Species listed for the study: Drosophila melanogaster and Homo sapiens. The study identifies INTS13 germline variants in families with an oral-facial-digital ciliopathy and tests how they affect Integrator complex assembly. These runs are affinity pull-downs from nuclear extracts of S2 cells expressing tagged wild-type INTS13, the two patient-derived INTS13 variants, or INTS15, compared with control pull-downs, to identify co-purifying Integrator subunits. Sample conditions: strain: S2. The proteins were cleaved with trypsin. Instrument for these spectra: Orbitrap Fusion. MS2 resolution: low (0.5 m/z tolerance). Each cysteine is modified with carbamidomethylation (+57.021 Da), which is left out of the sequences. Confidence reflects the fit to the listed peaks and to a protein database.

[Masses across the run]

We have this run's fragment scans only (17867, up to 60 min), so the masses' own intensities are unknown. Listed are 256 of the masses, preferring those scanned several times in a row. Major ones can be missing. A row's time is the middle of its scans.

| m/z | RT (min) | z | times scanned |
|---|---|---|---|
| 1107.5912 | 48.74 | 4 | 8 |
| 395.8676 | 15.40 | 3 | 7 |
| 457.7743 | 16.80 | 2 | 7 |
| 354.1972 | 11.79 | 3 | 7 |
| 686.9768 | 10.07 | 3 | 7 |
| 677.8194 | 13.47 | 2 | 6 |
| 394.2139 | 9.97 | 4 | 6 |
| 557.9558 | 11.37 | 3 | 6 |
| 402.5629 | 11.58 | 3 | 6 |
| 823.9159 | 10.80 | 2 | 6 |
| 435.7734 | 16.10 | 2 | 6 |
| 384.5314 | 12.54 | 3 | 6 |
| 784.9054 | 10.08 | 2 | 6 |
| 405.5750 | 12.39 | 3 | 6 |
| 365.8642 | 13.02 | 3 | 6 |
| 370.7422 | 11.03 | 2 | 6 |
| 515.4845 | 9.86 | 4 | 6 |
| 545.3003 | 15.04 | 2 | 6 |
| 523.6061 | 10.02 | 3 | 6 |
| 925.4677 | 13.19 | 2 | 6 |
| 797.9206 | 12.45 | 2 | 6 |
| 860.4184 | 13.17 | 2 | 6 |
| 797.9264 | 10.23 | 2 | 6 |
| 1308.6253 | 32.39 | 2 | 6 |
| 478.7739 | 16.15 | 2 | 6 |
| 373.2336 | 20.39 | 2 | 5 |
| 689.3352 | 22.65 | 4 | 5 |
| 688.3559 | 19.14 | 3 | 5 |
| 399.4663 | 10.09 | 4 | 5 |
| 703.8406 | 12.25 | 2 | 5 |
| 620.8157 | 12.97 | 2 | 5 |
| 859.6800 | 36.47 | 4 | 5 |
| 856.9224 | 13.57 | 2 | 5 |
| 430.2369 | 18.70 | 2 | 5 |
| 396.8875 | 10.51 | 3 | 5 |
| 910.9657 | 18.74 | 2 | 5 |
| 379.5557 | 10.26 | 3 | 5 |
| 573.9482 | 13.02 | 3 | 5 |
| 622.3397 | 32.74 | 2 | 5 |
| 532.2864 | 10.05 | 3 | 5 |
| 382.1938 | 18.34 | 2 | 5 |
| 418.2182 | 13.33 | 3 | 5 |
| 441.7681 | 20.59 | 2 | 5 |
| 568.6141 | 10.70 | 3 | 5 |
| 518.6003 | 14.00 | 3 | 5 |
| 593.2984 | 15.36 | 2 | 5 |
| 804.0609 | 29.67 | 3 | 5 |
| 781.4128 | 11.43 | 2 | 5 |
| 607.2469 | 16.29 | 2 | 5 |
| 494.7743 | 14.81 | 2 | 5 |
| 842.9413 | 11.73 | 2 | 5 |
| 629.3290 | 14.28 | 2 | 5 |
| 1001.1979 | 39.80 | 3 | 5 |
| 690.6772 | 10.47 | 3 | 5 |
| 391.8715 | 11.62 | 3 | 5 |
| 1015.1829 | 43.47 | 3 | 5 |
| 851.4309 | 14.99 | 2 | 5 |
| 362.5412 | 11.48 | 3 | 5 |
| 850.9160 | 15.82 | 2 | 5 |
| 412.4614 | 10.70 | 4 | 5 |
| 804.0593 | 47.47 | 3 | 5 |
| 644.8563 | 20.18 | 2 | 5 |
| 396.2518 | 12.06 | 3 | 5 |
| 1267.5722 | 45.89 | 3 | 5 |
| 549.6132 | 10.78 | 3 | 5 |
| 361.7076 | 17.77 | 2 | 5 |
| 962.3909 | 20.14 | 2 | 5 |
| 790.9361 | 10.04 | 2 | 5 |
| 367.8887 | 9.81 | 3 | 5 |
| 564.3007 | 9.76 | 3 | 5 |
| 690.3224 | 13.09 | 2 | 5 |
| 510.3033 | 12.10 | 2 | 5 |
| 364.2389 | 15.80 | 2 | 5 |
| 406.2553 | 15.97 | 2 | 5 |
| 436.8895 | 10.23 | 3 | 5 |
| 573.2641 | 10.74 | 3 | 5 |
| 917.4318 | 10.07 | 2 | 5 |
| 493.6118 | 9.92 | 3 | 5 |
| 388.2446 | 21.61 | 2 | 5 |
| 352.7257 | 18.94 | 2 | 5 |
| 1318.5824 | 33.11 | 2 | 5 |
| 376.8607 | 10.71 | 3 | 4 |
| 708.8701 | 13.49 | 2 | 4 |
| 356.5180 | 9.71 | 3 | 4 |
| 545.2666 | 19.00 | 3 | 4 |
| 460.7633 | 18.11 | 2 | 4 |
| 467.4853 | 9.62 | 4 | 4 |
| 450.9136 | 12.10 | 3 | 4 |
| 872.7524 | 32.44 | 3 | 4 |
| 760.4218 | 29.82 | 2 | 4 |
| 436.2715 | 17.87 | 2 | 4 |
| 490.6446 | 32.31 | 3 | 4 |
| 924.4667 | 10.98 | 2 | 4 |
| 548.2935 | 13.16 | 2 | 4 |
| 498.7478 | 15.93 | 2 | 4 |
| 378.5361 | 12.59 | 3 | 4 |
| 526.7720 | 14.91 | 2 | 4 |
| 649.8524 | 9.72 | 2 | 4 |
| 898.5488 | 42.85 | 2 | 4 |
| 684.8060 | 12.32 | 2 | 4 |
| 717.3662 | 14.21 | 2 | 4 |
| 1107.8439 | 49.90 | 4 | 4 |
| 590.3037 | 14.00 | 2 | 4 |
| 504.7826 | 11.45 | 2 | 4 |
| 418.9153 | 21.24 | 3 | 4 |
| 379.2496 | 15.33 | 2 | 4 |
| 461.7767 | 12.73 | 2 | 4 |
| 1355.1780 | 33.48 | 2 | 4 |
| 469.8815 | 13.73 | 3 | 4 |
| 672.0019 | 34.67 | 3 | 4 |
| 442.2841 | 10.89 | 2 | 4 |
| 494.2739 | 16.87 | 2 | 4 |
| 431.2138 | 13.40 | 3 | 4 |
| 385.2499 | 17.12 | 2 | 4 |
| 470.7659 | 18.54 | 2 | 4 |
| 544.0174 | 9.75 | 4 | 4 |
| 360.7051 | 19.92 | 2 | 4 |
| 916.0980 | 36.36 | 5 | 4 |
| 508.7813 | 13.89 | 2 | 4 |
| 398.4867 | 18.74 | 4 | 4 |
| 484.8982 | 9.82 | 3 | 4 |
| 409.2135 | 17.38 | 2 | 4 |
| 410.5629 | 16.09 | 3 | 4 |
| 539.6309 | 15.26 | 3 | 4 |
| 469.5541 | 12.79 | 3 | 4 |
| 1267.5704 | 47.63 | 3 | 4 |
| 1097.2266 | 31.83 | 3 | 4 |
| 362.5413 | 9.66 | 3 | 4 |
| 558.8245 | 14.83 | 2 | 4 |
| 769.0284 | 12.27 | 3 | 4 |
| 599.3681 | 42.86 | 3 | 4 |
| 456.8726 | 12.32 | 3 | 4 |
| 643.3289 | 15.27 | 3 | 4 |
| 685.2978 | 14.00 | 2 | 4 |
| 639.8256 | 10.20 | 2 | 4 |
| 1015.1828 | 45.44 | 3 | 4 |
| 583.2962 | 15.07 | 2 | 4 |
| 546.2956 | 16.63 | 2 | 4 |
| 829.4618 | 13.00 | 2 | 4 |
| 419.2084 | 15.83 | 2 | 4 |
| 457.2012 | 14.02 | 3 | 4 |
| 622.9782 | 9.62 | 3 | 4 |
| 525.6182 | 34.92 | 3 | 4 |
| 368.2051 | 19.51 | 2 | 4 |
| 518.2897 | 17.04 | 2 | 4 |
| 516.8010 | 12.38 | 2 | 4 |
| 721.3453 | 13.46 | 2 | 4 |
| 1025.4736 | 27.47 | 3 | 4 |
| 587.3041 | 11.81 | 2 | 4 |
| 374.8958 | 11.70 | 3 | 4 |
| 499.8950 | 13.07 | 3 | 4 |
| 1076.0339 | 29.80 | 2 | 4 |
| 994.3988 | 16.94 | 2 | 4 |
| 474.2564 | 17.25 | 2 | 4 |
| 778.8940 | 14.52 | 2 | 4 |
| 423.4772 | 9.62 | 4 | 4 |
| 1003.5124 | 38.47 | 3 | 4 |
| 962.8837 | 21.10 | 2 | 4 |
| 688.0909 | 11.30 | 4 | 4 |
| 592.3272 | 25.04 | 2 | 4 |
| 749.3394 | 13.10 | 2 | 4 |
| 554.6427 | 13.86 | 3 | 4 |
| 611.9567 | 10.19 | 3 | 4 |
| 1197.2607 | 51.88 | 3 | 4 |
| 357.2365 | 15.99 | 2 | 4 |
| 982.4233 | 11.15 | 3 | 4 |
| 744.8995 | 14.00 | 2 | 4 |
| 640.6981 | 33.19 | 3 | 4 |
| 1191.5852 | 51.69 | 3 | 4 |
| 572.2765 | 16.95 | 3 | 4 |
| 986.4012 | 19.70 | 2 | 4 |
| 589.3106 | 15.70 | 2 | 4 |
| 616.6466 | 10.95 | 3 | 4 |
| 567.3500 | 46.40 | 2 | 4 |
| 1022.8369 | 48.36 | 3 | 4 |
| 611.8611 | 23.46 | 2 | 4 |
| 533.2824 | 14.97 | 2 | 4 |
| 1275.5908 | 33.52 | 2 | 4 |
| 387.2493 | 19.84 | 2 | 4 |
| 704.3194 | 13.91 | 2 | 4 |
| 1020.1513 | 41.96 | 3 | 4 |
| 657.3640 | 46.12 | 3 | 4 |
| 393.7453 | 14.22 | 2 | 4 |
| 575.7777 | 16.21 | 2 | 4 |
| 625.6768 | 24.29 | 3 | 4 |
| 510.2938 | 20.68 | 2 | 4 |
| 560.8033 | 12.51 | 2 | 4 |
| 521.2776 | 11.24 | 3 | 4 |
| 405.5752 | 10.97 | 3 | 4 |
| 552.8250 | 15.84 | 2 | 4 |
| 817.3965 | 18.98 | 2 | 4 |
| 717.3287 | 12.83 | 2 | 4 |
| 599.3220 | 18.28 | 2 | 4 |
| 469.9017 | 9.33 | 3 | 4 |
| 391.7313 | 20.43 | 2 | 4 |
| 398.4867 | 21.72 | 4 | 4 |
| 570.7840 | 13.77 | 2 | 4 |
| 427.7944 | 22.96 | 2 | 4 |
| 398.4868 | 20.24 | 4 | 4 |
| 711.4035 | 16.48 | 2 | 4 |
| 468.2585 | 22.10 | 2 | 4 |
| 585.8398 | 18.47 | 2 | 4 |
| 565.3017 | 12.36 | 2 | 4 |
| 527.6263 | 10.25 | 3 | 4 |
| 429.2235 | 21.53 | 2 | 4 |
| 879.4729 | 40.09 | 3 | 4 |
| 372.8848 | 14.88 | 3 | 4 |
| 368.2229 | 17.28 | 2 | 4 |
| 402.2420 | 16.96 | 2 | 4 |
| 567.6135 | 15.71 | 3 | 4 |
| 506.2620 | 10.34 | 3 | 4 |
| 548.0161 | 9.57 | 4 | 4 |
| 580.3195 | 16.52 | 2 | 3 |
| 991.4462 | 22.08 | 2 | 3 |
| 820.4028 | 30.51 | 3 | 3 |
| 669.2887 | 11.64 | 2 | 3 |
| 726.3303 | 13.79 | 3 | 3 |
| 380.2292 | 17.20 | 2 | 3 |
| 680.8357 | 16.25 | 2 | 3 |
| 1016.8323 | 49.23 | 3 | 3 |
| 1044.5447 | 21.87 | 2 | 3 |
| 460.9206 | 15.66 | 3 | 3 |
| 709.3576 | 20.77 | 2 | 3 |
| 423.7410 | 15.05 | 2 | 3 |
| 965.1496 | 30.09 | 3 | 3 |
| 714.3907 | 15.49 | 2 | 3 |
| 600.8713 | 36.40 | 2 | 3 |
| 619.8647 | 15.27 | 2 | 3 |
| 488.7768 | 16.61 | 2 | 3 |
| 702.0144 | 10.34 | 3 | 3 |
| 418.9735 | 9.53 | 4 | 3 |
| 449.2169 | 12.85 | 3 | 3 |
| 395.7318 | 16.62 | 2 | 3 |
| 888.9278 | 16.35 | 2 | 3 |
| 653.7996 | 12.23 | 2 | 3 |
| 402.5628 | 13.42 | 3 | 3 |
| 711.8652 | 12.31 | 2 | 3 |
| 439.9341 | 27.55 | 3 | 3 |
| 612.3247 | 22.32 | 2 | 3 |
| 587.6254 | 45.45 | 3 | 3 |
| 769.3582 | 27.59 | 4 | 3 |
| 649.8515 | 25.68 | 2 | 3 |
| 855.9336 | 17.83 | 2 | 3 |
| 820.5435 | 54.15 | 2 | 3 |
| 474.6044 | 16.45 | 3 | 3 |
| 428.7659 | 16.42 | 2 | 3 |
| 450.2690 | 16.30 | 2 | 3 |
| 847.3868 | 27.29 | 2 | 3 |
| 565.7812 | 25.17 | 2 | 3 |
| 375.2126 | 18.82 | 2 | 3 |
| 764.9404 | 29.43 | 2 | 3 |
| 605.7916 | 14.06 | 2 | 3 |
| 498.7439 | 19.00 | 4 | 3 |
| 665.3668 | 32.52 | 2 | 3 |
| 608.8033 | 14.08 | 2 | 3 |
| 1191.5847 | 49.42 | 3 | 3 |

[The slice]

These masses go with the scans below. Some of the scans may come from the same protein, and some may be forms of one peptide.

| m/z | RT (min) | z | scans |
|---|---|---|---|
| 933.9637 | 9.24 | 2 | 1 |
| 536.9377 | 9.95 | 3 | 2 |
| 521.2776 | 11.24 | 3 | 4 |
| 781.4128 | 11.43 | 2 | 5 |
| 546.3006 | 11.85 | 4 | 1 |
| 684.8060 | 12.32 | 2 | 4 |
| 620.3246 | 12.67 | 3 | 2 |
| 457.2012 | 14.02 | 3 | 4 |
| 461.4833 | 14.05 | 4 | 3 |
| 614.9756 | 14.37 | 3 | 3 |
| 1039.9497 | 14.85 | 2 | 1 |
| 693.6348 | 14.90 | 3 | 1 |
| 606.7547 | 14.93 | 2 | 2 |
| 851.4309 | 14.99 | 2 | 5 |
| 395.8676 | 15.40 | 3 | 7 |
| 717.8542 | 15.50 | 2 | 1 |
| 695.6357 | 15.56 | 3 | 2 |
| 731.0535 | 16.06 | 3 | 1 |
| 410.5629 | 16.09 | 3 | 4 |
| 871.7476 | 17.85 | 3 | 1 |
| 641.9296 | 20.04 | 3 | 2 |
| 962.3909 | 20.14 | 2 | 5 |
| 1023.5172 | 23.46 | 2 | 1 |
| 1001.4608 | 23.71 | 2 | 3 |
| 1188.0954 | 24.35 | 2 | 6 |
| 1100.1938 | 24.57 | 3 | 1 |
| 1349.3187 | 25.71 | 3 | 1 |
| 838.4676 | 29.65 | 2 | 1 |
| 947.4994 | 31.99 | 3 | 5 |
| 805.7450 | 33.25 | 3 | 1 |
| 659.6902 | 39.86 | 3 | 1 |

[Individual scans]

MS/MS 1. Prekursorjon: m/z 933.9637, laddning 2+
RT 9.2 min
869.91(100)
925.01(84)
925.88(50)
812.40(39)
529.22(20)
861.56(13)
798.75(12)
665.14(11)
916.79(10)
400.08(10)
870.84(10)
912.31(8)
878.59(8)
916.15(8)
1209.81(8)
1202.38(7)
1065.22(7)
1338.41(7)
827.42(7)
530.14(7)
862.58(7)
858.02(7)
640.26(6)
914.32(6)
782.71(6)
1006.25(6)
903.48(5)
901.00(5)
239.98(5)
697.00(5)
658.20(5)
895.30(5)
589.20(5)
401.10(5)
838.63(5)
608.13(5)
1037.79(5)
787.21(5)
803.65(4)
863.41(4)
Ranking: {"YSREETSKVEEERPK": "good, 90%"}
Protein: Eukaryotic initiation factor 4B (eIF4B, Q7PLL3)
Ion assignments:
y3: 400.08
y4: 529.22
y5: 658.20
y6: 787.21
y10: 1202.38
b5: 665.14
b11: 1338.41
b13 2+: 812.40
y5-H2O: 640.26
prec-H2O 2+: 925.01
y4 isotope: 530.14

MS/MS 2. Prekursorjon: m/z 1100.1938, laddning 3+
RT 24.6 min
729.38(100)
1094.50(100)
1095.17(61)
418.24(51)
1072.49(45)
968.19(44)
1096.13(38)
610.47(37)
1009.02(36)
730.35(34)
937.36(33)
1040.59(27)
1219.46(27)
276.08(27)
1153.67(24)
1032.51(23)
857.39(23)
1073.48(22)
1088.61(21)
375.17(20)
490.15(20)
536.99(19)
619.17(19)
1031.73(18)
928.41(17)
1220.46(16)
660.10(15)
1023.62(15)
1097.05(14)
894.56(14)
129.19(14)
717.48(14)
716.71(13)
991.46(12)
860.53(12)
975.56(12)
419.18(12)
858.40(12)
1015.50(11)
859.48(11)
Ranking: {"CDVDEFNLDKQGGTSSLNVFGSAKPVDTAAR": "firm, 99%"}
Protein: Eukaryotic initiation factor 4B (eIF4B, Q7PLL3)
Ion assignments:
y4: 418.24
y7: 729.38
y8: 857.39
y9: 928.41
y10: 1015.50
y11: 1072.49
y11 2+: 536.99
y12 2+: 610.47
y13 2+: 660.10
y17 2+: 860.53
y20 2+: 968.19
y21 2+: 1032.51
y23 2+: 1153.67
y27 3+: 937.36
y28 3+: 975.56
b2: 276.08
b3: 375.17
b4: 490.15
b5: 619.17
b19 2+: 1040.59
b10-NH3: 1219.46
prec-H2O 3+: 1094.50
y4 isotope: 419.18
y7 isotope: 730.35
y8 isotope: 858.40
y11 isotope: 1073.48
b10-NH3 isotope: 1220.46

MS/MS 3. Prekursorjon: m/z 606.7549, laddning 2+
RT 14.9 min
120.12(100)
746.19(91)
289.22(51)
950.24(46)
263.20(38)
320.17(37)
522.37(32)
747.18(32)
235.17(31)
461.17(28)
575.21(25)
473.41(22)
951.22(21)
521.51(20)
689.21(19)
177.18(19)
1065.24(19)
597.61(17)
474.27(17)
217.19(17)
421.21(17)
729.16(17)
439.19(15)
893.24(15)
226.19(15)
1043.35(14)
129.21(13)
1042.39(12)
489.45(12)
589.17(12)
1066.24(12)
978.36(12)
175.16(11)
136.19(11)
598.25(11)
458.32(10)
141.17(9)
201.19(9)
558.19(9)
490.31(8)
Ranking: {"FDGFGNNGDNR": "firm, 99%"}
Protein: Eukaryotic initiation factor 4B (eIF4B, Q7PLL3)
Ion assignments:
y1: 175.16
y2: 289.22
y4: 461.17
y5: 575.21
y6: 689.21
y7: 746.19
y8: 893.24
y9: 950.24
y10: 1065.24
b2: 263.20
b3: 320.17
y5-NH3: 558.19
y7-NH3: 729.16
a2: 235.17
a4: 439.19
prec-H2O 2+: 597.61
y7 isotope: 747.18
y9 isotope: 951.22
y10 isotope: 1066.24

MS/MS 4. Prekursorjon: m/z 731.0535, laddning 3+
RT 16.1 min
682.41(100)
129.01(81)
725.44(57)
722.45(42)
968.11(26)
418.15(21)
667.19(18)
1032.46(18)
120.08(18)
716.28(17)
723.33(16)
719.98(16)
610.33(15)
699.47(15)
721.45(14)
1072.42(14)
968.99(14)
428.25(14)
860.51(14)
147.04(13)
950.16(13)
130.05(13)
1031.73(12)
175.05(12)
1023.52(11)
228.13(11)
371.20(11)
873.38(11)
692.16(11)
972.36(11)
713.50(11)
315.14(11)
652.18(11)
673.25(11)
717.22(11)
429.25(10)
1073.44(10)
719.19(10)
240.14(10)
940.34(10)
Against scan 2, this peptide measures about 1107.42 Da lighter. The peaks in common include that scan's y4, y11, y12 2+, y17 2+, y20 2+ and y21 2+.
Ranking: {"KQGGTSSLNVFGSAKPVDTAAR": "firm, 99%"}
Protein: Eukaryotic initiation factor 4B (eIF4B, Q7PLL3)
Ion assignments:
y1: 175.05
y4: 418.15
y11: 1072.42
y12 2+: 610.33
y17 2+: 860.51
y20 2+: 968.11
y21 2+: 1032.46
b2 2+: 129.01
b4: 371.20
b9: 873.38
b10: 972.36
b21 3+: 673.25
y21-H2O 3+: 682.41
b2-NH3: 240.14
immonium F: 120.08
y11 isotope: 1073.44

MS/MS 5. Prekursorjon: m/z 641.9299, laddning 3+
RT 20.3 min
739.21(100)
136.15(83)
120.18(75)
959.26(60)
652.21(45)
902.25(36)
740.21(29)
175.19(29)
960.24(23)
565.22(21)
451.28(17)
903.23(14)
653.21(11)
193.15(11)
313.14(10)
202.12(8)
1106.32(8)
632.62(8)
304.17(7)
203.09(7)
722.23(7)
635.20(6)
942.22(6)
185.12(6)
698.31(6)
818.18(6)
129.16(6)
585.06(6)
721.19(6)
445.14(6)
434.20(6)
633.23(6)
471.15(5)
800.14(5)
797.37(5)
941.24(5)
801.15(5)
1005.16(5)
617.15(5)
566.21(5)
Ranking: {"DSQNN(deam)GSNFGYSSNFER": "good, 85%", "DSQNNGSN(deam)FGYSSNFER": "speculative, 10%"}
The peaks do not settle the modification site.
Protein: Eukaryotic initiation factor 4B (eIF4B, Q7PLL3)
Ion assignments (best match):
y1: 175.19
y2: 304.17
y3: 451.28
y4: 565.22
y5: 652.21
y6: 739.21
y7: 902.25
y8: 959.26
y9: 1106.32
y14 2+: 797.37
b4: 445.14
b6: 617.15
b8: 818.18
y3-NH3: 434.20
y5-NH3: 635.20
y6-H2O: 721.19
y6-NH3: 722.23
y8-H2O 2+: 471.15
b2-H2O: 185.12
b3-H2O: 313.14
b8-H2O: 800.14
immonium F: 120.18
immonium Y: 136.15
y4 isotope: 566.21
y5 isotope: 653.21
y7 isotope: 903.23
y8 isotope: 960.24

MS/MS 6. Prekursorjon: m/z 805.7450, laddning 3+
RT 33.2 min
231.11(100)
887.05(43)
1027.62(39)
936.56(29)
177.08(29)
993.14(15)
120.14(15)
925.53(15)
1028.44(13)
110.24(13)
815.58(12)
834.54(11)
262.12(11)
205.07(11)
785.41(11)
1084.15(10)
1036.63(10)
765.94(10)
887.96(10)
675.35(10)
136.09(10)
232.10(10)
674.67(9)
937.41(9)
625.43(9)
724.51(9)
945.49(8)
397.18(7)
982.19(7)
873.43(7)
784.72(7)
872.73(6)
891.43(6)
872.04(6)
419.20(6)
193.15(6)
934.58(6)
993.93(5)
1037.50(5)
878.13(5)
Ranking: {"GFGYVELENREDLIHVLSLPD": "good, 90%"}
Protein: Eukaryotic initiation factor 4B (eIF4B, Q7PLL3)
Ion assignments:
y2: 231.11
b2: 205.07
b3: 262.12
b15 2+: 887.05
b16 2+: 936.56
b17 2+: 993.14
b18 2+: 1036.63
b15-H2O 2+: 878.13
b18-H2O 2+: 1027.62
b19-H2O 2+: 1084.15
a2: 177.08
a4: 397.18
immonium H: 110.24
immonium F: 120.14
immonium Y: 136.09

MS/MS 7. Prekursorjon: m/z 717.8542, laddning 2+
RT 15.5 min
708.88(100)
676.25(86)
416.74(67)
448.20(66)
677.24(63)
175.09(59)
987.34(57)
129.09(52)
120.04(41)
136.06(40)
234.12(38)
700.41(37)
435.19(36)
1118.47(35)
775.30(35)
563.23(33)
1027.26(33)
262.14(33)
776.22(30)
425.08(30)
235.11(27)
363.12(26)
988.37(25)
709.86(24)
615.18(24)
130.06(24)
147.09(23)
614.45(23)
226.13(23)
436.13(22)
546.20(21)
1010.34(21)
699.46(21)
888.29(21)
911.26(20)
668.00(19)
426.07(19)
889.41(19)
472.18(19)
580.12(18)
Ranking: {"TSQN(deam)DLVLQSSNK": "tentative, 60%", "TSQNDLVLQSSN(deam)K": "speculative, 35%"}
The peaks do not settle the modification site.
Protein: Eukaryotic initiation factor 4B (eIF4B, Q7PLL3)
Ion assignments (best match):
y1: 147.09
y4: 435.19
y5: 563.23
y6: 676.25
y7: 775.30
y8: 888.29
y10: 1118.47
y1-H2O: 129.09
y5-NH3: 546.20
prec-H2O 2+: 708.88

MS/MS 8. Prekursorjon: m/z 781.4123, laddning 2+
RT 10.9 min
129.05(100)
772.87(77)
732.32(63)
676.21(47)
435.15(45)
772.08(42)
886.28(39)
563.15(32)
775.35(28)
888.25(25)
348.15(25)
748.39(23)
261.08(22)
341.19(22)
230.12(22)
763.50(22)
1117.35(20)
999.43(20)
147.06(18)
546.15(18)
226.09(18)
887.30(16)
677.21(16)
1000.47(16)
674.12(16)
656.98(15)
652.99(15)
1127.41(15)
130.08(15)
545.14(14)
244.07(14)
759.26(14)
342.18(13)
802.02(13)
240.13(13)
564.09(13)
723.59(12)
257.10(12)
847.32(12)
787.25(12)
Ranking: {"KTSQNDLVLQSSNK": "firm, 99%"}
Protein: Eukaryotic initiation factor 4B (eIF4B, Q7PLL3)
Ion assignments:
y1: 147.06
y2: 261.08
y3: 348.15
y4: 435.15
y5: 563.15
y6: 676.21
y7: 775.35
y8: 888.25
y10: 1117.35
b2: 230.12
b6: 674.12
b7: 787.25
b8: 886.28
b9: 999.43
b10: 1127.41
y1-H2O: 129.05
y2-NH3: 244.07
y5-H2O: 545.14
y5-NH3: 546.15
b6-NH3: 656.98
a7: 759.26
prec-H2O 2+: 772.08
y5 isotope: 564.09
y6 isotope: 677.21
b8 isotope: 887.30
b9 isotope: 1000.47

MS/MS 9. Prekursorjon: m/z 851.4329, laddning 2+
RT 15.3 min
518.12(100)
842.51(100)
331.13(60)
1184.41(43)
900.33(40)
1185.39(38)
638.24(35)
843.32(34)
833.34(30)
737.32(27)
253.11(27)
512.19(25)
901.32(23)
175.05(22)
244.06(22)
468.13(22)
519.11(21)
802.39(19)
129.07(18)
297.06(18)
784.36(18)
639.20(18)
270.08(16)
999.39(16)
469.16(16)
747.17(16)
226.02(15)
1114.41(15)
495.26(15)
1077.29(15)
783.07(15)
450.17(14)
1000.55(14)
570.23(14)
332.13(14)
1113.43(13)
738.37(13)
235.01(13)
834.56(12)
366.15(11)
Ranking: {"IRIELSNENDQQSR": "firm, 99%"}
Protein: Eukaryotic initiation factor 4B (eIF4B, Q7PLL3)
Ion assignments:
y1: 175.05
y4: 518.12
y6: 747.17
y9: 1077.29
b2: 270.08
b4: 512.19
b10: 1184.41
y2-H2O: 244.06
b2-NH3: 253.11
b3-NH3: 366.15
b4-NH3: 495.26
prec-H2O 2+: 842.51
y4 isotope: 519.11
b10 isotope: 1185.39

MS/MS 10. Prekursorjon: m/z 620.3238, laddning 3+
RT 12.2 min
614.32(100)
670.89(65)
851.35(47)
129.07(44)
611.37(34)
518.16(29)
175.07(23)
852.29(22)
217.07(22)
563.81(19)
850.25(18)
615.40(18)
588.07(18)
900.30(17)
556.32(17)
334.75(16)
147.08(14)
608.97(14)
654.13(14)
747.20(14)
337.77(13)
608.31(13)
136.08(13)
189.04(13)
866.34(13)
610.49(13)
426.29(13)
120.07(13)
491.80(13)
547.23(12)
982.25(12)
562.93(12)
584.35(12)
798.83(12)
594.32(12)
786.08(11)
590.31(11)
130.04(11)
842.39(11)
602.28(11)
Ranking: {"RIRIELSNENDQQSR isolated at M+1": "firm, 99%"}
Protein: Eukaryotic initiation factor 4B (eIF4B, Q7PLL3)
Ion assignments:
y1: 175.07
y4: 518.16
y6: 747.20
y14 2+: 851.35
b3: 426.29
b5 2+: 334.75
b8 2+: 491.80
b9 2+: 556.32
b11 2+: 670.89
b13 2+: 798.83
b9-H2O 2+: 547.23
a1: 129.07
b14 2+ or y14-H2O 2+: 842.39
prec-H2O 3+: 614.32

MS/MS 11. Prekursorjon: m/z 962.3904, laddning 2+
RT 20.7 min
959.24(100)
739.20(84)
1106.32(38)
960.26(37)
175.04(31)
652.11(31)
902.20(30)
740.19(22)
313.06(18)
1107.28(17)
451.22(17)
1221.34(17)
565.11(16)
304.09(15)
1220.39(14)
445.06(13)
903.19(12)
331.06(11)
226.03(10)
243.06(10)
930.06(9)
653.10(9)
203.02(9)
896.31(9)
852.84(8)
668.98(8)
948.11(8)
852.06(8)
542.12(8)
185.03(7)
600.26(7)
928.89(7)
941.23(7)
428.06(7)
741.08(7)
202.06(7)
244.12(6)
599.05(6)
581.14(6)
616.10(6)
The same neutral mass as scan 5, at another charge and at about the same time. Recurring here: scan 5's y2, y3, y4, y5, y6, y7, y8 and y9.
Ranking: {"DSQNN(deam)GSNFGYSSNFER": "tentative, 55%", "DSQNNGSN(deam)FGYSSNFER": "speculative, 35%"}
The peaks do not settle the modification site.
Protein: Eukaryotic initiation factor 4B (eIF4B, Q7PLL3)
Ion assignments (best match):
y2: 304.09
y3: 451.22
y4: 565.11
y5: 652.11
y6: 739.20
y7: 902.20
y8: 959.24
y9: 1106.32
y10: 1220.39
b2: 203.02
b3: 331.06
b4: 445.06
y8-H2O: 941.23
b2-H2O: 185.03
b3-H2O: 313.06
b4-NH3: 428.06
b5-H2O: 542.12
b6-H2O: 599.05
b6-NH3: 600.26
b9-NH3: 948.11
y1 or a2: 175.04
y5 isotope: 653.10
y6 isotope: 740.19
y7 isotope: 903.19
y8 isotope: 960.26
y9 isotope: 1107.28

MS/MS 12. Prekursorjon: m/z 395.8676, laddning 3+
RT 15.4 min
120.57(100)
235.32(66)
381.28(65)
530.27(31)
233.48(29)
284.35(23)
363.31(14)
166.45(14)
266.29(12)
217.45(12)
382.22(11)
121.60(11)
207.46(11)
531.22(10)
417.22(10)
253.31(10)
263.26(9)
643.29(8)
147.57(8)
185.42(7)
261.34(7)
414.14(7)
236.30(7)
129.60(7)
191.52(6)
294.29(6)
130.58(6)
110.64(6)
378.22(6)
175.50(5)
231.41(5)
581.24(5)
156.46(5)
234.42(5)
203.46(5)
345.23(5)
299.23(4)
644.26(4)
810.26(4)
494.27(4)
Ranking: {"IFDDNSIPHK": "firm, 99%"}
Protein: Eukaryotic initiation factor 4B (eIF4B, Q7PLL3)
Ion assignments:
y2: 284.35
y3: 381.28
y4: 494.27
b2: 261.34
y2-H2O: 266.29
y3-H2O: 363.31
b5-H2O 2+: 294.29
a2: 233.48
immonium F: 120.57
y3 isotope: 382.22

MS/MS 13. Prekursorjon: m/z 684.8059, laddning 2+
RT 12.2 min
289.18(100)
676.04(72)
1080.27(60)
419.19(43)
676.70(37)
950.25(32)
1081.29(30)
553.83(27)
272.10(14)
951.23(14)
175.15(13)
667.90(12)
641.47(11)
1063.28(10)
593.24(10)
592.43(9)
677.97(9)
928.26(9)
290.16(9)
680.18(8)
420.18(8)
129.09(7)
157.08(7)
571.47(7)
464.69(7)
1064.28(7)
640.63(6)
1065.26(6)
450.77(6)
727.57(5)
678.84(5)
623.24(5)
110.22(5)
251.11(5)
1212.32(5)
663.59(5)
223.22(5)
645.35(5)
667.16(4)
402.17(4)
Against scan 3, the neutral mass is about 156.10 Da heavier. Recurring here: that scan's y1, y2 and y9. Shifted by that mass: scan 3's b2 to 419.19 (b3 here).
Ranking: {"RFDGFGNNGDNR": "firm, 99%"}
Protein: Eukaryotic initiation factor 4B (eIF4B, Q7PLL3)
Ion assignments:
y1: 175.15
y2: 289.18
y9: 950.25
y11: 1212.32
b3: 419.19
b5: 623.24
b6: 680.18
b10: 1080.27
y1-H2O: 157.08
y2-NH3: 272.10
b3-NH3: 402.17
b10-NH3: 1063.28
a1: 129.09
prec-H2O 2+: 676.04
prec-NH3 2+: 676.70
b3 isotope: 420.18
y9 isotope: 951.23
b10-NH3 isotope: 1064.28
b10 isotope: 1081.29

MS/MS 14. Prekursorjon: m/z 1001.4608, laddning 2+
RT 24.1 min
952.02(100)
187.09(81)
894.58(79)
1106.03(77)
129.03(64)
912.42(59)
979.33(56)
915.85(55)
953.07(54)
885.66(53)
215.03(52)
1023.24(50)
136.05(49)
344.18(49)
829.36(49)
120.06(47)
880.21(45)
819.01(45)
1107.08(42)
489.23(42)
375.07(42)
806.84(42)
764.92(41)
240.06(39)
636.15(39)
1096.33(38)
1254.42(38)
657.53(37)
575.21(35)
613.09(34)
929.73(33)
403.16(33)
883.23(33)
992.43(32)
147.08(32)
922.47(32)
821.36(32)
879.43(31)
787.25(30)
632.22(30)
Ranking: {"TIEFEKCDVDEFNLDK": "firm, 99%"}
Protein: Eukaryotic initiation factor 4B (eIF4B, Q7PLL3)
Ion assignments:
y1: 147.08
y3: 375.07
y4: 489.23
y5: 636.15
y7: 880.21
y8: 979.33
y10: 1254.42
y14 2+: 894.58
b2: 215.03
b3: 344.18
b8: 1023.24
y1-H2O: 129.03
a2: 187.09
prec-H2O 2+: 992.43
immonium F: 120.06

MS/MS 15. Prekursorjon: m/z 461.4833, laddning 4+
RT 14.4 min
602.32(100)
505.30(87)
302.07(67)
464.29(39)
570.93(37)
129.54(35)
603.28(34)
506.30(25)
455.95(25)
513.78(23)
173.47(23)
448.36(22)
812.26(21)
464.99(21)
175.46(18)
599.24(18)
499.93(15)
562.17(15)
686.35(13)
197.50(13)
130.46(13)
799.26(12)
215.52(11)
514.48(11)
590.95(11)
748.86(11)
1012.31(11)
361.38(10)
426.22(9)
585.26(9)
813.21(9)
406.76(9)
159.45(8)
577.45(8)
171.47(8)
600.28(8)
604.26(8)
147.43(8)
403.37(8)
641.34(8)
Ranking: {"KSLPDRDDVNTPGSWR": "firm, 99%"}
Protein: Eukaryotic initiation factor 4B (eIF4B, Q7PLL3)
Ion assignments:
y2: 361.38
y3: 448.36
y4: 505.30
y5: 602.32
y5 2+: 302.07
b4: 426.22
b7 2+: 406.76
b8 2+: 464.29
b9 2+: 513.78
b10 2+: 570.93
y5-NH3: 585.26
y6-NH3: 686.35
y4 isotope: 506.30
y5 isotope: 603.28

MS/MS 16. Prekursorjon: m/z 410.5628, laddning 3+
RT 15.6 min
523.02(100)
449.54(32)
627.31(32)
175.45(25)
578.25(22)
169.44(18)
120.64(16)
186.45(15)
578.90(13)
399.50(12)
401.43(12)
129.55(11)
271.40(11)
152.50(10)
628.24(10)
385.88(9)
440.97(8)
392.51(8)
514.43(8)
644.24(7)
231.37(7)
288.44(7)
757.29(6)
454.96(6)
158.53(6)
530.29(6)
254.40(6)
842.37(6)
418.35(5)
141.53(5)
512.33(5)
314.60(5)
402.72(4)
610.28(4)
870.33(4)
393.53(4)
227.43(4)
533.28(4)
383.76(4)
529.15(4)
Ranking: {"GQFNRPELLR": "firm, 99%"}
Protein: Eukaryotic initiation factor 4B (eIF4B, Q7PLL3)
Ion assignments:
y1: 175.45
y2: 288.44
y3: 401.43
y5: 627.31
y5 2+: 314.60
y6 2+: 392.51
y7 2+: 449.54
y8 2+: 523.02
b2: 186.45
y2-NH3: 271.40
y9-H2O 2+: 578.25
y5 isotope: 628.24

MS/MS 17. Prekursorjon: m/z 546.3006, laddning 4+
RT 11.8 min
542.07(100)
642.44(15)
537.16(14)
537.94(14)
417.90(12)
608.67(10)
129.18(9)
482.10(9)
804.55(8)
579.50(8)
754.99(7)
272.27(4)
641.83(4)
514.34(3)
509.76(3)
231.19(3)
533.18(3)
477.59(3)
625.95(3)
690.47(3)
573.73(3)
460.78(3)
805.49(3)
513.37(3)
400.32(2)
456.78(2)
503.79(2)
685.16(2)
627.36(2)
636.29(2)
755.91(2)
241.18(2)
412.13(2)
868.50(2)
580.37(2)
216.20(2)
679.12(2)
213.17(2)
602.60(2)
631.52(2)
Ranking: {"EETSKVEEERPKLNLKPR": "firm, 99%"}
Protein: Eukaryotic initiation factor 4B (eIF4B, Q7PLL3)
Ion assignments:
y2: 272.27
y3: 400.32
y4: 513.37
y5: 627.36
y10 2+: 625.95
y10 3+: 417.90
y11 2+: 690.47
y11 3+: 460.78
y12 2+: 754.99
y12 3+: 503.79
y13 2+: 804.55
y14 3+: 579.50
y15 3+: 608.67
y16 3+: 642.44
a2: 231.19
prec-H2O 4+: 542.07

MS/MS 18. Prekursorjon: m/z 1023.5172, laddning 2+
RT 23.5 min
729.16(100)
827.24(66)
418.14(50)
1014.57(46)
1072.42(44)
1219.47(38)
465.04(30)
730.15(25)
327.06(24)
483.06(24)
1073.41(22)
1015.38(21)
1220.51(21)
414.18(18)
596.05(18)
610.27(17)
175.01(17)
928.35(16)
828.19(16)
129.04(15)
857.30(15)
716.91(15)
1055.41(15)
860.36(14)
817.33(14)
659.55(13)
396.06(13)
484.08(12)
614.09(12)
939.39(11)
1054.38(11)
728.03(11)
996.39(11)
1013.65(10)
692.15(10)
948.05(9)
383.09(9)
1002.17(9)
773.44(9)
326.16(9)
Compared with scan 4, this peptide measures about 145.12 Da lighter. Recurring here: scan 4's y1, y4, y11, y12 2+ and y17 2+. Moved by the same mass: scan 4's b9 to 728.03 (b8 here), b10 to 827.24 (b9 here).
Ranking: {"(pyro)-QGGTSSLNVFGSAKPVDTAAR": "firm, 99%"}
Protein: Eukaryotic initiation factor 4B (eIF4B, Q7PLL3)
Ion assignments:
y1: 175.01
y4: 418.14
y7: 729.16
y8: 857.30
y9: 928.35
y10: 1015.38
y11: 1072.42
y12: 1219.47
y12 2+: 610.27
y14 2+: 716.91
y15 2+: 773.44
y16 2+: 817.33
y17 2+: 860.36
y19 2+: 939.39
b4: 327.06
b7: 614.09
b8: 728.03
b9: 827.24
y11-H2O: 1054.38
y11-NH3: 1055.41
b5-H2O: 396.06
b6-H2O: 483.06
b7-H2O: 596.05
prec-H2O 2+: 1014.57
y7 isotope: 730.15
b9 isotope: 828.19
y11 isotope: 1073.41
y12 isotope: 1220.51

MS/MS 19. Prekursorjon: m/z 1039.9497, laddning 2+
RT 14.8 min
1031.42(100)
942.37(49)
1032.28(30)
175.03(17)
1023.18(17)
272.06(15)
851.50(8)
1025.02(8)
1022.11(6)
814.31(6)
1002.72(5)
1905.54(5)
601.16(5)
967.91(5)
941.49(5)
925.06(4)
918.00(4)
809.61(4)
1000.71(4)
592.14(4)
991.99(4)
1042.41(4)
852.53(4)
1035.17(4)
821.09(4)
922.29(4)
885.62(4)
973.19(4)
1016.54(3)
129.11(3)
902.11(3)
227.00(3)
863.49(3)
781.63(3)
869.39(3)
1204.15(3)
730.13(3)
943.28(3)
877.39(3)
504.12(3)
Compared with scan 5, this peptide measures about 155.12 Da heavier. The peaks in common include that scan's y1 and y7. Shifted by that mass: that scan's b8 to 973.19 (b9 here).
Ranking: {"RDSQNNGSNFGYSSNFER": "good, 90%"}
Protein: Eukaryotic initiation factor 4B (eIF4B, Q7PLL3)
Ion assignments:
y1: 175.03
y7: 902.11
b2: 272.06
b5: 601.16
b9: 973.19
y8-H2O: 941.49
y8-NH3: 942.37
a1: 129.11
y8-NH3 isotope: 943.28

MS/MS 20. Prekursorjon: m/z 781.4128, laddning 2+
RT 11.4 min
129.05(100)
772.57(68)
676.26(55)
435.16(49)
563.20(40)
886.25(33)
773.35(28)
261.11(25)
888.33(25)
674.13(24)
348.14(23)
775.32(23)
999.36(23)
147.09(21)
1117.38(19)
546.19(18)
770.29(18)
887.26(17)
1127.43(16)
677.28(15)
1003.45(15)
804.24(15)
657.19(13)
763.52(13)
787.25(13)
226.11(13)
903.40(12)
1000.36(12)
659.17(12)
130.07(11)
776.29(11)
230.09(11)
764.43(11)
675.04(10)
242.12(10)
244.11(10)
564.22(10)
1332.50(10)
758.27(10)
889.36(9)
The same precursor as scan 8. The peaks in common include scan 8's y2, y3, y4, y5, y6, y7, y8 and y10.
Ranking: {"KTSQNDLVLQSSNK": "firm, 99%"}
Protein: Eukaryotic initiation factor 4B (eIF4B, Q7PLL3)
Ion assignments:
y1: 147.09
y2: 261.11
y3: 348.14
y4: 435.16
y5: 563.20
y6: 676.26
y7: 775.32
y8: 888.33
y9: 1003.45
y10: 1117.38
y12: 1332.50
b2: 230.09
b6: 674.13
b7: 787.25
b8: 886.25
b9: 999.36
b10: 1127.43
y1-H2O: 129.05
y2-NH3: 244.11
y5-NH3: 546.19
y6-NH3: 659.17
y7-NH3: 758.27
b6-NH3: 657.19
b7-NH3: 770.29
prec-H2O 2+: 772.57
y5 isotope: 564.22
b6 isotope: 675.04
y6 isotope: 677.28
y7 isotope: 776.29
b8 isotope: 887.26
y8 isotope: 889.36
b9 isotope: 1000.36

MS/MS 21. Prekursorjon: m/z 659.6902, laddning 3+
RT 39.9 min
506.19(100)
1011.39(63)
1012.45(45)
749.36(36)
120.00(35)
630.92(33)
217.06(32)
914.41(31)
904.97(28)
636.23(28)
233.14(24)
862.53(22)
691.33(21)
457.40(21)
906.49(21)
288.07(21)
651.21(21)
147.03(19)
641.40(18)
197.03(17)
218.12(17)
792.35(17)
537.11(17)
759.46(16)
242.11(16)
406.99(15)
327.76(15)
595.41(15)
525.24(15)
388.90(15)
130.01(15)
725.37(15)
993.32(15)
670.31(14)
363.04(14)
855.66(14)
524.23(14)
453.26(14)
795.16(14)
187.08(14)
Ranking: {"ENPFGIAPNALKYKASTR": "tentative, 60%"}
Protein: CG6332 protein (Theg, Q9VD59), if the peptide is right
Ion assignments:
y3: 363.04
y6: 725.37
b10: 1011.39
b10 2+: 506.19
immonium F: 120.00
b10 isotope: 1012.45

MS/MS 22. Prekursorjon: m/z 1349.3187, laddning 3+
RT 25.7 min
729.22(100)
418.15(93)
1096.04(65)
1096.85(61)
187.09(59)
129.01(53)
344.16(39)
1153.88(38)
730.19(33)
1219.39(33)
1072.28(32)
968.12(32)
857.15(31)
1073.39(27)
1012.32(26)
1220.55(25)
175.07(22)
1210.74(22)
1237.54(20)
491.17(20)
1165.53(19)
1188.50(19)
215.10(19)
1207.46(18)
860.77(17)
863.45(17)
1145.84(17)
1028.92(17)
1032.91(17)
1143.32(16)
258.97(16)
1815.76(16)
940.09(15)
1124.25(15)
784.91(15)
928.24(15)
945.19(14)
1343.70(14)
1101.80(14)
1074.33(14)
Relative to scan 2, this peptide measures about 747.37 Da heavier. Shared peaks include that scan's y4, y7, y8, y11, y17 2+, y20 2+ and y23 2+. Moved by the same mass: that scan's b4 to 1237.54 (b10 here).
Ranking: {"TIEFEKCDVDEFNLDKQGGTSSLNVFGSAKPVDTAAR": "good, 90%"}
Protein: Eukaryotic initiation factor 4B (eIF4B, Q7PLL3)
Ion assignments:
y1: 175.07
y4: 418.15
y7: 729.22
y8: 857.15
y11: 1072.28
y12: 1219.39
y17 2+: 860.77
y20 2+: 968.12
y22 2+: 1096.04
y23 2+: 1153.88
b2: 215.10
b3: 344.16
b4: 491.17
b10: 1237.54
b21 2+: 1207.46
a2: 187.09
b15 2+ or y9: 928.24
y7 isotope: 730.19
y11 isotope: 1073.39
y12 isotope: 1220.55

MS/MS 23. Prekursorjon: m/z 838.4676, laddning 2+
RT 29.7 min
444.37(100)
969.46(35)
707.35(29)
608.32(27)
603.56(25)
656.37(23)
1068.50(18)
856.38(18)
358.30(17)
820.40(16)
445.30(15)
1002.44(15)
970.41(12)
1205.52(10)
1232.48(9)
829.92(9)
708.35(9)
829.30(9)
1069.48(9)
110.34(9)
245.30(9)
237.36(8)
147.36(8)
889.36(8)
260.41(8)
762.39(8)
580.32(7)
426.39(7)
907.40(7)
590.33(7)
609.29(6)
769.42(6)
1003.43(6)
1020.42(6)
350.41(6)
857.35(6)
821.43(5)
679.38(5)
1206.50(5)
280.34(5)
Ranking: {"EDLIHVLSLPDPSIK": "firm, 99%"}
Protein: Eukaryotic initiation factor 4B (eIF4B, Q7PLL3)
Ion assignments:
y1: 147.36
y2: 260.41
y4: 444.37
y6: 656.37
y7: 769.42
y8: 856.38
y9: 969.46
y10: 1068.50
y11: 1205.52
y11 2+: 603.56
b2: 245.30
b3: 358.30
b5: 608.32
b6: 707.35
b7: 820.40
b8: 907.40
b9: 1020.42
b11: 1232.48
y4-H2O: 426.39
b5-H2O: 590.33
b8-H2O: 889.36
b9-H2O: 1002.44
a5: 580.32
a6: 679.38
prec-H2O 2+: 829.30
immonium H: 110.34
y4 isotope: 445.30
b5 isotope: 609.29
b6 isotope: 708.35
b7 isotope: 821.43
y8 isotope: 857.35
y9 isotope: 970.41
b9-H2O isotope: 1003.43
y10 isotope: 1069.48
y11 isotope: 1206.50

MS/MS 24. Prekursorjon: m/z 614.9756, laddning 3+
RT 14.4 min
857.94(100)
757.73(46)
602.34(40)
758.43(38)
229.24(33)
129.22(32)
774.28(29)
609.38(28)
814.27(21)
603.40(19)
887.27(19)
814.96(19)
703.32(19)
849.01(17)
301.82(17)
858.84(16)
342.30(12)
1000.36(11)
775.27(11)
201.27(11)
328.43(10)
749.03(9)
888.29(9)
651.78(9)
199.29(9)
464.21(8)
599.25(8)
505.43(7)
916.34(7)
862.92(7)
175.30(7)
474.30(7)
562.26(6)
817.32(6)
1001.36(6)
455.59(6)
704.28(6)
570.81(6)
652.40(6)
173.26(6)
The same neutral mass as scan 15, at another charge and at about the same time. The peaks in common include scan 15's b8 2+, b10 2+, y5 and y5 2+.
Ranking: {"KSLPDRDDVNTPGSWR": "firm, 99%"}
Protein: Eukaryotic initiation factor 4B (eIF4B, Q7PLL3)
Ion assignments:
y1: 175.30
y5: 602.34
y5 2+: 301.82
y6: 703.32
y7: 817.32
y8: 916.34
y11 2+: 651.78
y13 2+: 757.73
y14 2+: 814.27
y15 2+: 857.94
b8 2+: 464.21
b10 2+: 570.81
y13-H2O 2+: 749.03
y15-H2O 2+: 849.01
prec-H2O 3+: 609.38
y5 isotope: 603.40
y6 isotope: 704.28

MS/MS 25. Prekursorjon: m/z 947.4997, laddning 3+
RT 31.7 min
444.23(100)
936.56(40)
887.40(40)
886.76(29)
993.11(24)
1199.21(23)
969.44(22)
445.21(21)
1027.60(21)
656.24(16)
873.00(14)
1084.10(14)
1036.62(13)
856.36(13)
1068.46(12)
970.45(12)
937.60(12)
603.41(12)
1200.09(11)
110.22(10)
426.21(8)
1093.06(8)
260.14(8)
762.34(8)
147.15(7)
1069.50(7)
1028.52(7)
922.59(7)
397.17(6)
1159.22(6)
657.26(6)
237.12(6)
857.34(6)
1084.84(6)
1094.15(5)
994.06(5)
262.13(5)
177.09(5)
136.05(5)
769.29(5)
Relative to scan 6, this peptide measures about 425.26 Da heavier. Recurring here: scan 6's b3, b15 2+, b16 2+, b17 2+ and b18 2+. Moved by the same mass: scan 6's y2 to 656.24 (y6 here).
Ranking: {"GFGYVELENREDLIHVLSLPDPSIK": "firm, 99%"}
Protein: Eukaryotic initiation factor 4B (eIF4B, Q7PLL3)
Ion assignments:
y1: 147.15
y2: 260.14
y4: 444.23
y6: 656.24
y7: 769.29
y8: 856.36
y9: 969.44
y10: 1068.46
y11 2+: 603.41
y20 2+: 1159.22
b3: 262.13
b13 2+: 762.34
b15 2+: 887.40
b16 2+: 936.56
b17 2+: 993.11
b18 2+: 1036.62
b19 2+: 1093.06
b21 2+: 1199.21
y4-H2O: 426.21
b18-H2O 2+: 1027.60
b19-H2O 2+: 1084.10
a2: 177.09
a4: 397.17
immonium H: 110.22
immonium Y: 136.05
y4 isotope: 445.21
y6 isotope: 657.26
y8 isotope: 857.34
y9 isotope: 970.45
y10 isotope: 1069.50

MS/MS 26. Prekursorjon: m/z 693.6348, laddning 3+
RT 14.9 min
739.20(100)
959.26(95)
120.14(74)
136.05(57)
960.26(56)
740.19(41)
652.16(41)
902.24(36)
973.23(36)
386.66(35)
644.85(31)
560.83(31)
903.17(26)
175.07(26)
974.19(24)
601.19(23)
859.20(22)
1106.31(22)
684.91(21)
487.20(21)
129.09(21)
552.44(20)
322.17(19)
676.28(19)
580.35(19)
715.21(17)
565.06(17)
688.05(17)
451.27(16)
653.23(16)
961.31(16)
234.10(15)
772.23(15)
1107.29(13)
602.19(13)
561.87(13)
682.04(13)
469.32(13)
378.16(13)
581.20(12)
Same neutral mass as scan 19, at another charge and at about the same time. Recurring here: that scan's b5, b9, y1 and y7.
Ranking: {"RDSQNNGSNFGYSSNFER": "firm, 99%"}
Protein: Eukaryotic initiation factor 4B (eIF4B, Q7PLL3)
Ion assignments:
y1: 175.07
y4: 565.06
y5: 652.16
y6: 739.20
y7: 902.24
y8: 959.26
y9: 1106.31
b5: 601.19
b6: 715.21
b7: 772.23
b7 2+: 386.66
b8: 859.20
b9: 973.23
b10 2+: 560.83
b11-H2O 2+: 580.35
b9 2+ or b4: 487.20
immonium F: 120.14
immonium Y: 136.05
y5 isotope: 653.23
y6 isotope: 740.19
y7 isotope: 903.17
y8 isotope: 960.26
b9 isotope: 974.19
y9 isotope: 1107.29

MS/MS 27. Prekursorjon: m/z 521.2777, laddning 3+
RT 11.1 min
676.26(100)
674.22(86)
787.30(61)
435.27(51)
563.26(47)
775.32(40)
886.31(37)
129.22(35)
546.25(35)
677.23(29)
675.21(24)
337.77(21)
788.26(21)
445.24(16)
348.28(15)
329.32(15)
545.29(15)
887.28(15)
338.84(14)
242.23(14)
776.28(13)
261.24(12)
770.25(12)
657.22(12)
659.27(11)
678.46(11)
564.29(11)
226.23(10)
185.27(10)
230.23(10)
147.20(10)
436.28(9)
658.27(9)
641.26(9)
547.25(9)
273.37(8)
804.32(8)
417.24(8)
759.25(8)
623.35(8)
The same neutral mass as scan 20, in a different charge state and at about the same time. Recurring here: that scan's b8, y1, y2, y3, y4, y5, y6 and y7.
Ranking: {"KTSQNDLVLQSSNK": "firm, 99%"}
Protein: Eukaryotic initiation factor 4B (eIF4B, Q7PLL3)
Ion assignments:
y1: 147.20
y2: 261.24
y3: 348.28
y4: 435.27
y5: 563.26
y6: 676.26
y7: 775.32
y11 2+: 623.35
b2: 230.23
b4: 445.24
b6: 674.22
b6 2+: 337.77
b7: 787.30
b8: 886.31
y5-H2O: 545.29
y5-NH3: 546.25
y6-NH3: 659.27
b6-NH3: 657.22
a7: 759.25
y4-H2O or a4: 417.24
y4 isotope: 436.28
y5-NH3 isotope: 547.25
b6 isotope: 675.21
y6 isotope: 677.23
y7 isotope: 776.28
b7 isotope: 788.26
b8 isotope: 887.28

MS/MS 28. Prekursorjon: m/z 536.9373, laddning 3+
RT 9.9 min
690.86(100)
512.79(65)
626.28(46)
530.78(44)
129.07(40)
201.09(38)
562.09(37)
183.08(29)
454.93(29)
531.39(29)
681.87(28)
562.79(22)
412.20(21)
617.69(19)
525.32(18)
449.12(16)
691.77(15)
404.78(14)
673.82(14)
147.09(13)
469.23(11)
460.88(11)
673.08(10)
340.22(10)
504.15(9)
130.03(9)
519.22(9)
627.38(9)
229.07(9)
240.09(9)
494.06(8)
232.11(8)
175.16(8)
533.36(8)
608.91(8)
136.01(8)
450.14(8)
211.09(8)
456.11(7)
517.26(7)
Ranking: {"EVEQVSEKYREGR": "firm, 99%"}
Protein: Eukaryotic initiation factor 4B (eIF4B, Q7PLL3)
Ion assignments:
y1: 175.16
y2: 232.11
y4: 517.26
y6 2+: 404.78
y8 2+: 512.79
y9 2+: 562.09
y10 2+: 626.28
y11 2+: 690.86
y12 3+: 494.06
b2: 229.07
b2-H2O: 211.09
b3-H2O: 340.22
a2: 201.09
y7 2+ or b4-NH3: 469.23
immonium Y: 136.01

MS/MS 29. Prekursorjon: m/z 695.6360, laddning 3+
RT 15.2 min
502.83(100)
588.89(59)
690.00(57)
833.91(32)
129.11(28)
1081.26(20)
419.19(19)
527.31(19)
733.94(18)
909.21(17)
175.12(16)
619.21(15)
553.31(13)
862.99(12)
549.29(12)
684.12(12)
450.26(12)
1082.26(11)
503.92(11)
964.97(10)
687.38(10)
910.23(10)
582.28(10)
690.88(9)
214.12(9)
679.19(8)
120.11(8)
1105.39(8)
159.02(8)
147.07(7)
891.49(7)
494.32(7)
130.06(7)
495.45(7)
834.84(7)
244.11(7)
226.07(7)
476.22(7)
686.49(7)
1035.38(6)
Ranking: {"RFDGFGNN(deam)GDNRDSGNWR": "firm, 98%"}
Protein: Eukaryotic initiation factor 4B (eIF4B, Q7PLL3)
Ion assignments:
y1: 175.12
y5: 619.21
y8 2+: 502.83
y10 2+: 588.89
y15 2+: 833.91
y16 2+: 891.49
y17 2+: 964.97
b3: 419.19
b4: 476.22
b8: 909.21
b10: 1081.26
b13 2+: 733.94
b16 2+: 862.99
a1: 129.11
immonium F: 120.11
immonium W: 159.02
b8 isotope: 910.23
b10 isotope: 1082.26

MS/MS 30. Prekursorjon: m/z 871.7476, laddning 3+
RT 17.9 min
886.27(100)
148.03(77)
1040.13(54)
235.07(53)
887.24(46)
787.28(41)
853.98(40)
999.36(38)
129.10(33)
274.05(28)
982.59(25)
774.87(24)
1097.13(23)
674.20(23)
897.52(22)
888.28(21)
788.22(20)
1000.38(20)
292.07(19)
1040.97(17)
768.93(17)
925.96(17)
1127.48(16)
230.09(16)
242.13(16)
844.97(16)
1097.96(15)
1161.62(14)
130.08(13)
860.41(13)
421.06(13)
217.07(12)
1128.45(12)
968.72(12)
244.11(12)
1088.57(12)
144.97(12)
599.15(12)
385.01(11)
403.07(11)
Against scan 27, this peptide measures about 1051.41 Da heavier. Shared peaks include scan 27's b2, b6, b7 and b8.
Ranking: {"KTSQNDLVLQSSNKYSGLDNEGSE": "firm, 99%"}
Protein: Eukaryotic initiation factor 4B (eIF4B, Q7PLL3)
Ion assignments:
y1: 148.03
y2: 235.07
y3: 292.07
y4: 421.06
b2: 230.09
b6: 674.20
b7: 787.28
b8: 886.27
b9: 999.36
b10: 1127.48
b15 2+: 853.98
b16 2+: 897.52
b17 2+: 925.96
b18 2+: 982.59
b19 2+: 1040.13
b20 2+: 1097.13
b21 2+: 1161.62
b21 3+: 774.87
y2-H2O: 217.07
y3-H2O: 274.05
y4-H2O: 403.07
b15-H2O 2+: 844.97
b7 isotope: 788.22
b8 isotope: 887.24
b9 isotope: 1000.38
b10 isotope: 1128.45

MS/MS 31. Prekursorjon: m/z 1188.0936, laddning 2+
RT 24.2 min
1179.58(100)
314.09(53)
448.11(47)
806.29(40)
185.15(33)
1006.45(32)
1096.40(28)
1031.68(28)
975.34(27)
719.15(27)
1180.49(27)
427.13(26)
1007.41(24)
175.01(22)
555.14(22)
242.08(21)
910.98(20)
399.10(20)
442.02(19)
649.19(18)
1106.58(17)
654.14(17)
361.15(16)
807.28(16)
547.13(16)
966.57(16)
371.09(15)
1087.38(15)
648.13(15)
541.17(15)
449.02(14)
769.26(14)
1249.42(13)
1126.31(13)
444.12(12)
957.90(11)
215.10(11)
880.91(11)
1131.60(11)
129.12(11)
Ranking: {"LAELQVDKNDNESLSATVSWR": "firm, 99%"}
Protein: Eukaryotic initiation factor 4B (eIF4B, Q7PLL3)
Ion assignments:
y1: 175.01
y2: 361.15
y3: 448.11
y4: 547.13
y5: 648.13
y6: 719.15
y7: 806.29
y9: 1006.45
y11: 1249.42
y16 2+: 910.98
y17 2+: 975.34
y18 2+: 1031.68
y19 2+: 1096.40
y20 2+: 1131.60
b2: 185.15
b3: 314.09
b4: 427.13
b5: 555.14
b6: 654.14
b7: 769.26
b10: 1126.31
a4: 399.10
y3 isotope: 449.02
y7 isotope: 807.28
y9 isotope: 1007.41

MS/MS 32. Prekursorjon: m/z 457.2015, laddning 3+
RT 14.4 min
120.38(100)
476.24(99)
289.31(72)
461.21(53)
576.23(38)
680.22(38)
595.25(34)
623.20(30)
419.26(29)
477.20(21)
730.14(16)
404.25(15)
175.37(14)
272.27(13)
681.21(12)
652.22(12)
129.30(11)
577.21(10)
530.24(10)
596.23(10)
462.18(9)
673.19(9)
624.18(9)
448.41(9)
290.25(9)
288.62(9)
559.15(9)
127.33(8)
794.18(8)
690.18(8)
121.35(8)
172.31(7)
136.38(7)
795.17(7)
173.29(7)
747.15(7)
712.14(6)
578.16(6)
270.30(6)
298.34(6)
Against scan 13, this peptide measures about 0.99 Da heavier. Shared peaks include that scan's b3, b5, b6 and y2.
Ranking: {"RFDGFGNN(deam)GDNR": "good, 90%"}
Protein: Eukaryotic initiation factor 4B (eIF4B, Q7PLL3)
Ion assignments:
y2: 289.31
y3: 404.25
y4: 461.21
y5: 576.23
y5 2+: 288.62
y6: 690.18
b3: 419.26
b5: 623.20
b6: 680.22
y5-NH3: 559.15
b4 or y9 2+: 476.24
y4 isotope: 462.18
y5 isotope: 577.21
b5 isotope: 624.18
b6 isotope: 681.21

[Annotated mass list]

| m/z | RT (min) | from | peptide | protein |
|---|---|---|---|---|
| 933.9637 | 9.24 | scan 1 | YSREETSKVEEERPK | eIF4B |
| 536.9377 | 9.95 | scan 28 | EVEQVSEKYREGR | eIF4B |
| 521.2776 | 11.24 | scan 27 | KTSQNDLVLQSSNK | eIF4B |
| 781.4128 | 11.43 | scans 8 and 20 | KTSQNDLVLQSSNK | eIF4B |
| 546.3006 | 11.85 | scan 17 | EETSKVEEERPKLNLKPR | eIF4B |
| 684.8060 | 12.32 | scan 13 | RFDGFGNNGDNR | eIF4B |
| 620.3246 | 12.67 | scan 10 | RIRIELSNENDQQSR isolated at M+1 | eIF4B |
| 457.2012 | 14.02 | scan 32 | RFDGFGNN(deam)GDNR | eIF4B |
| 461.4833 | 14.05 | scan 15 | KSLPDRDDVNTPGSWR | eIF4B |
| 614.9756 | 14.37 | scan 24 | KSLPDRDDVNTPGSWR | eIF4B |
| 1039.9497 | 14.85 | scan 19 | RDSQNNGSNFGYSSNFER | eIF4B |
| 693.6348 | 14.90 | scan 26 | RDSQNNGSNFGYSSNFER | eIF4B |
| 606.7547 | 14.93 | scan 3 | FDGFGNNGDNR | eIF4B |
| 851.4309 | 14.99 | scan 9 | IRIELSNENDQQSR | eIF4B |
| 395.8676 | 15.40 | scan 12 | IFDDNSIPHK | eIF4B |
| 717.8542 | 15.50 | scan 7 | TSQN(deam)DLVLQSSNK (site uncertain) | eIF4B |
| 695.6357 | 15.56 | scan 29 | RFDGFGNN(deam)GDNRDSGNWR | eIF4B |
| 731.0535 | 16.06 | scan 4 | KQGGTSSLNVFGSAKPVDTAAR | eIF4B |
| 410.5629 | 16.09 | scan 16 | GQFNRPELLR | eIF4B |
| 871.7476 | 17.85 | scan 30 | KTSQNDLVLQSSNKYSGLDNEGSE | eIF4B |
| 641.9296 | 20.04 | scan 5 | DSQNN(deam)GSNFGYSSNFER (site uncertain) | eIF4B |
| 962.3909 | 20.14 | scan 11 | DSQNN(deam)GSNFGYSSNFER (site uncertain) | eIF4B |
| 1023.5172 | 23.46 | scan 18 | (pyro)-QGGTSSLNVFGSAKPVDTAAR | eIF4B |
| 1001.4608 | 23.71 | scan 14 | TIEFEKCDVDEFNLDK | eIF4B |
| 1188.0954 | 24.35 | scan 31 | LAELQVDKNDNESLSATVSWR | eIF4B |
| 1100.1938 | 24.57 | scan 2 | CDVDEFNLDKQGGTSSLNVFGSAKPVDTAAR | eIF4B |
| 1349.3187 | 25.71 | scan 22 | TIEFEKCDVDEFNLDKQGGTSSLNVFGSAKPVDTAAR | eIF4B |
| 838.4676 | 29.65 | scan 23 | EDLIHVLSLPDPSIK | eIF4B |
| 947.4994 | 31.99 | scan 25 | GFGYVELENREDLIHVLSLPDPSIK | eIF4B |
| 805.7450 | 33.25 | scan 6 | GFGYVELENREDLIHVLSLPD | eIF4B |
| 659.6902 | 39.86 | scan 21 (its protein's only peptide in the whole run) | ENPFGIAPNALKYKASTR (uncertain) | Theg, if the peptide is right (rests on one peptide) |

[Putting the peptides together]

- Scans 1, 2, 3, 4, 5, 6, 7, 8, 9, 10, 11, 12, 13, 14, 15, 16, 17, 18, 19, 20, 22, 23, 24, 25, 26, 27, 28, 29, 30, 31 and 32: 25 peptides of Eukaryotic initiation factor 4B (eIF4B, Q7PLL3). These scans cover residues 68-77, 122-146, 149-163, 169-204, 211-226, 242-254, 261-281, 290-326, 353-373, 405-414 and 436-459 of its 459 residues.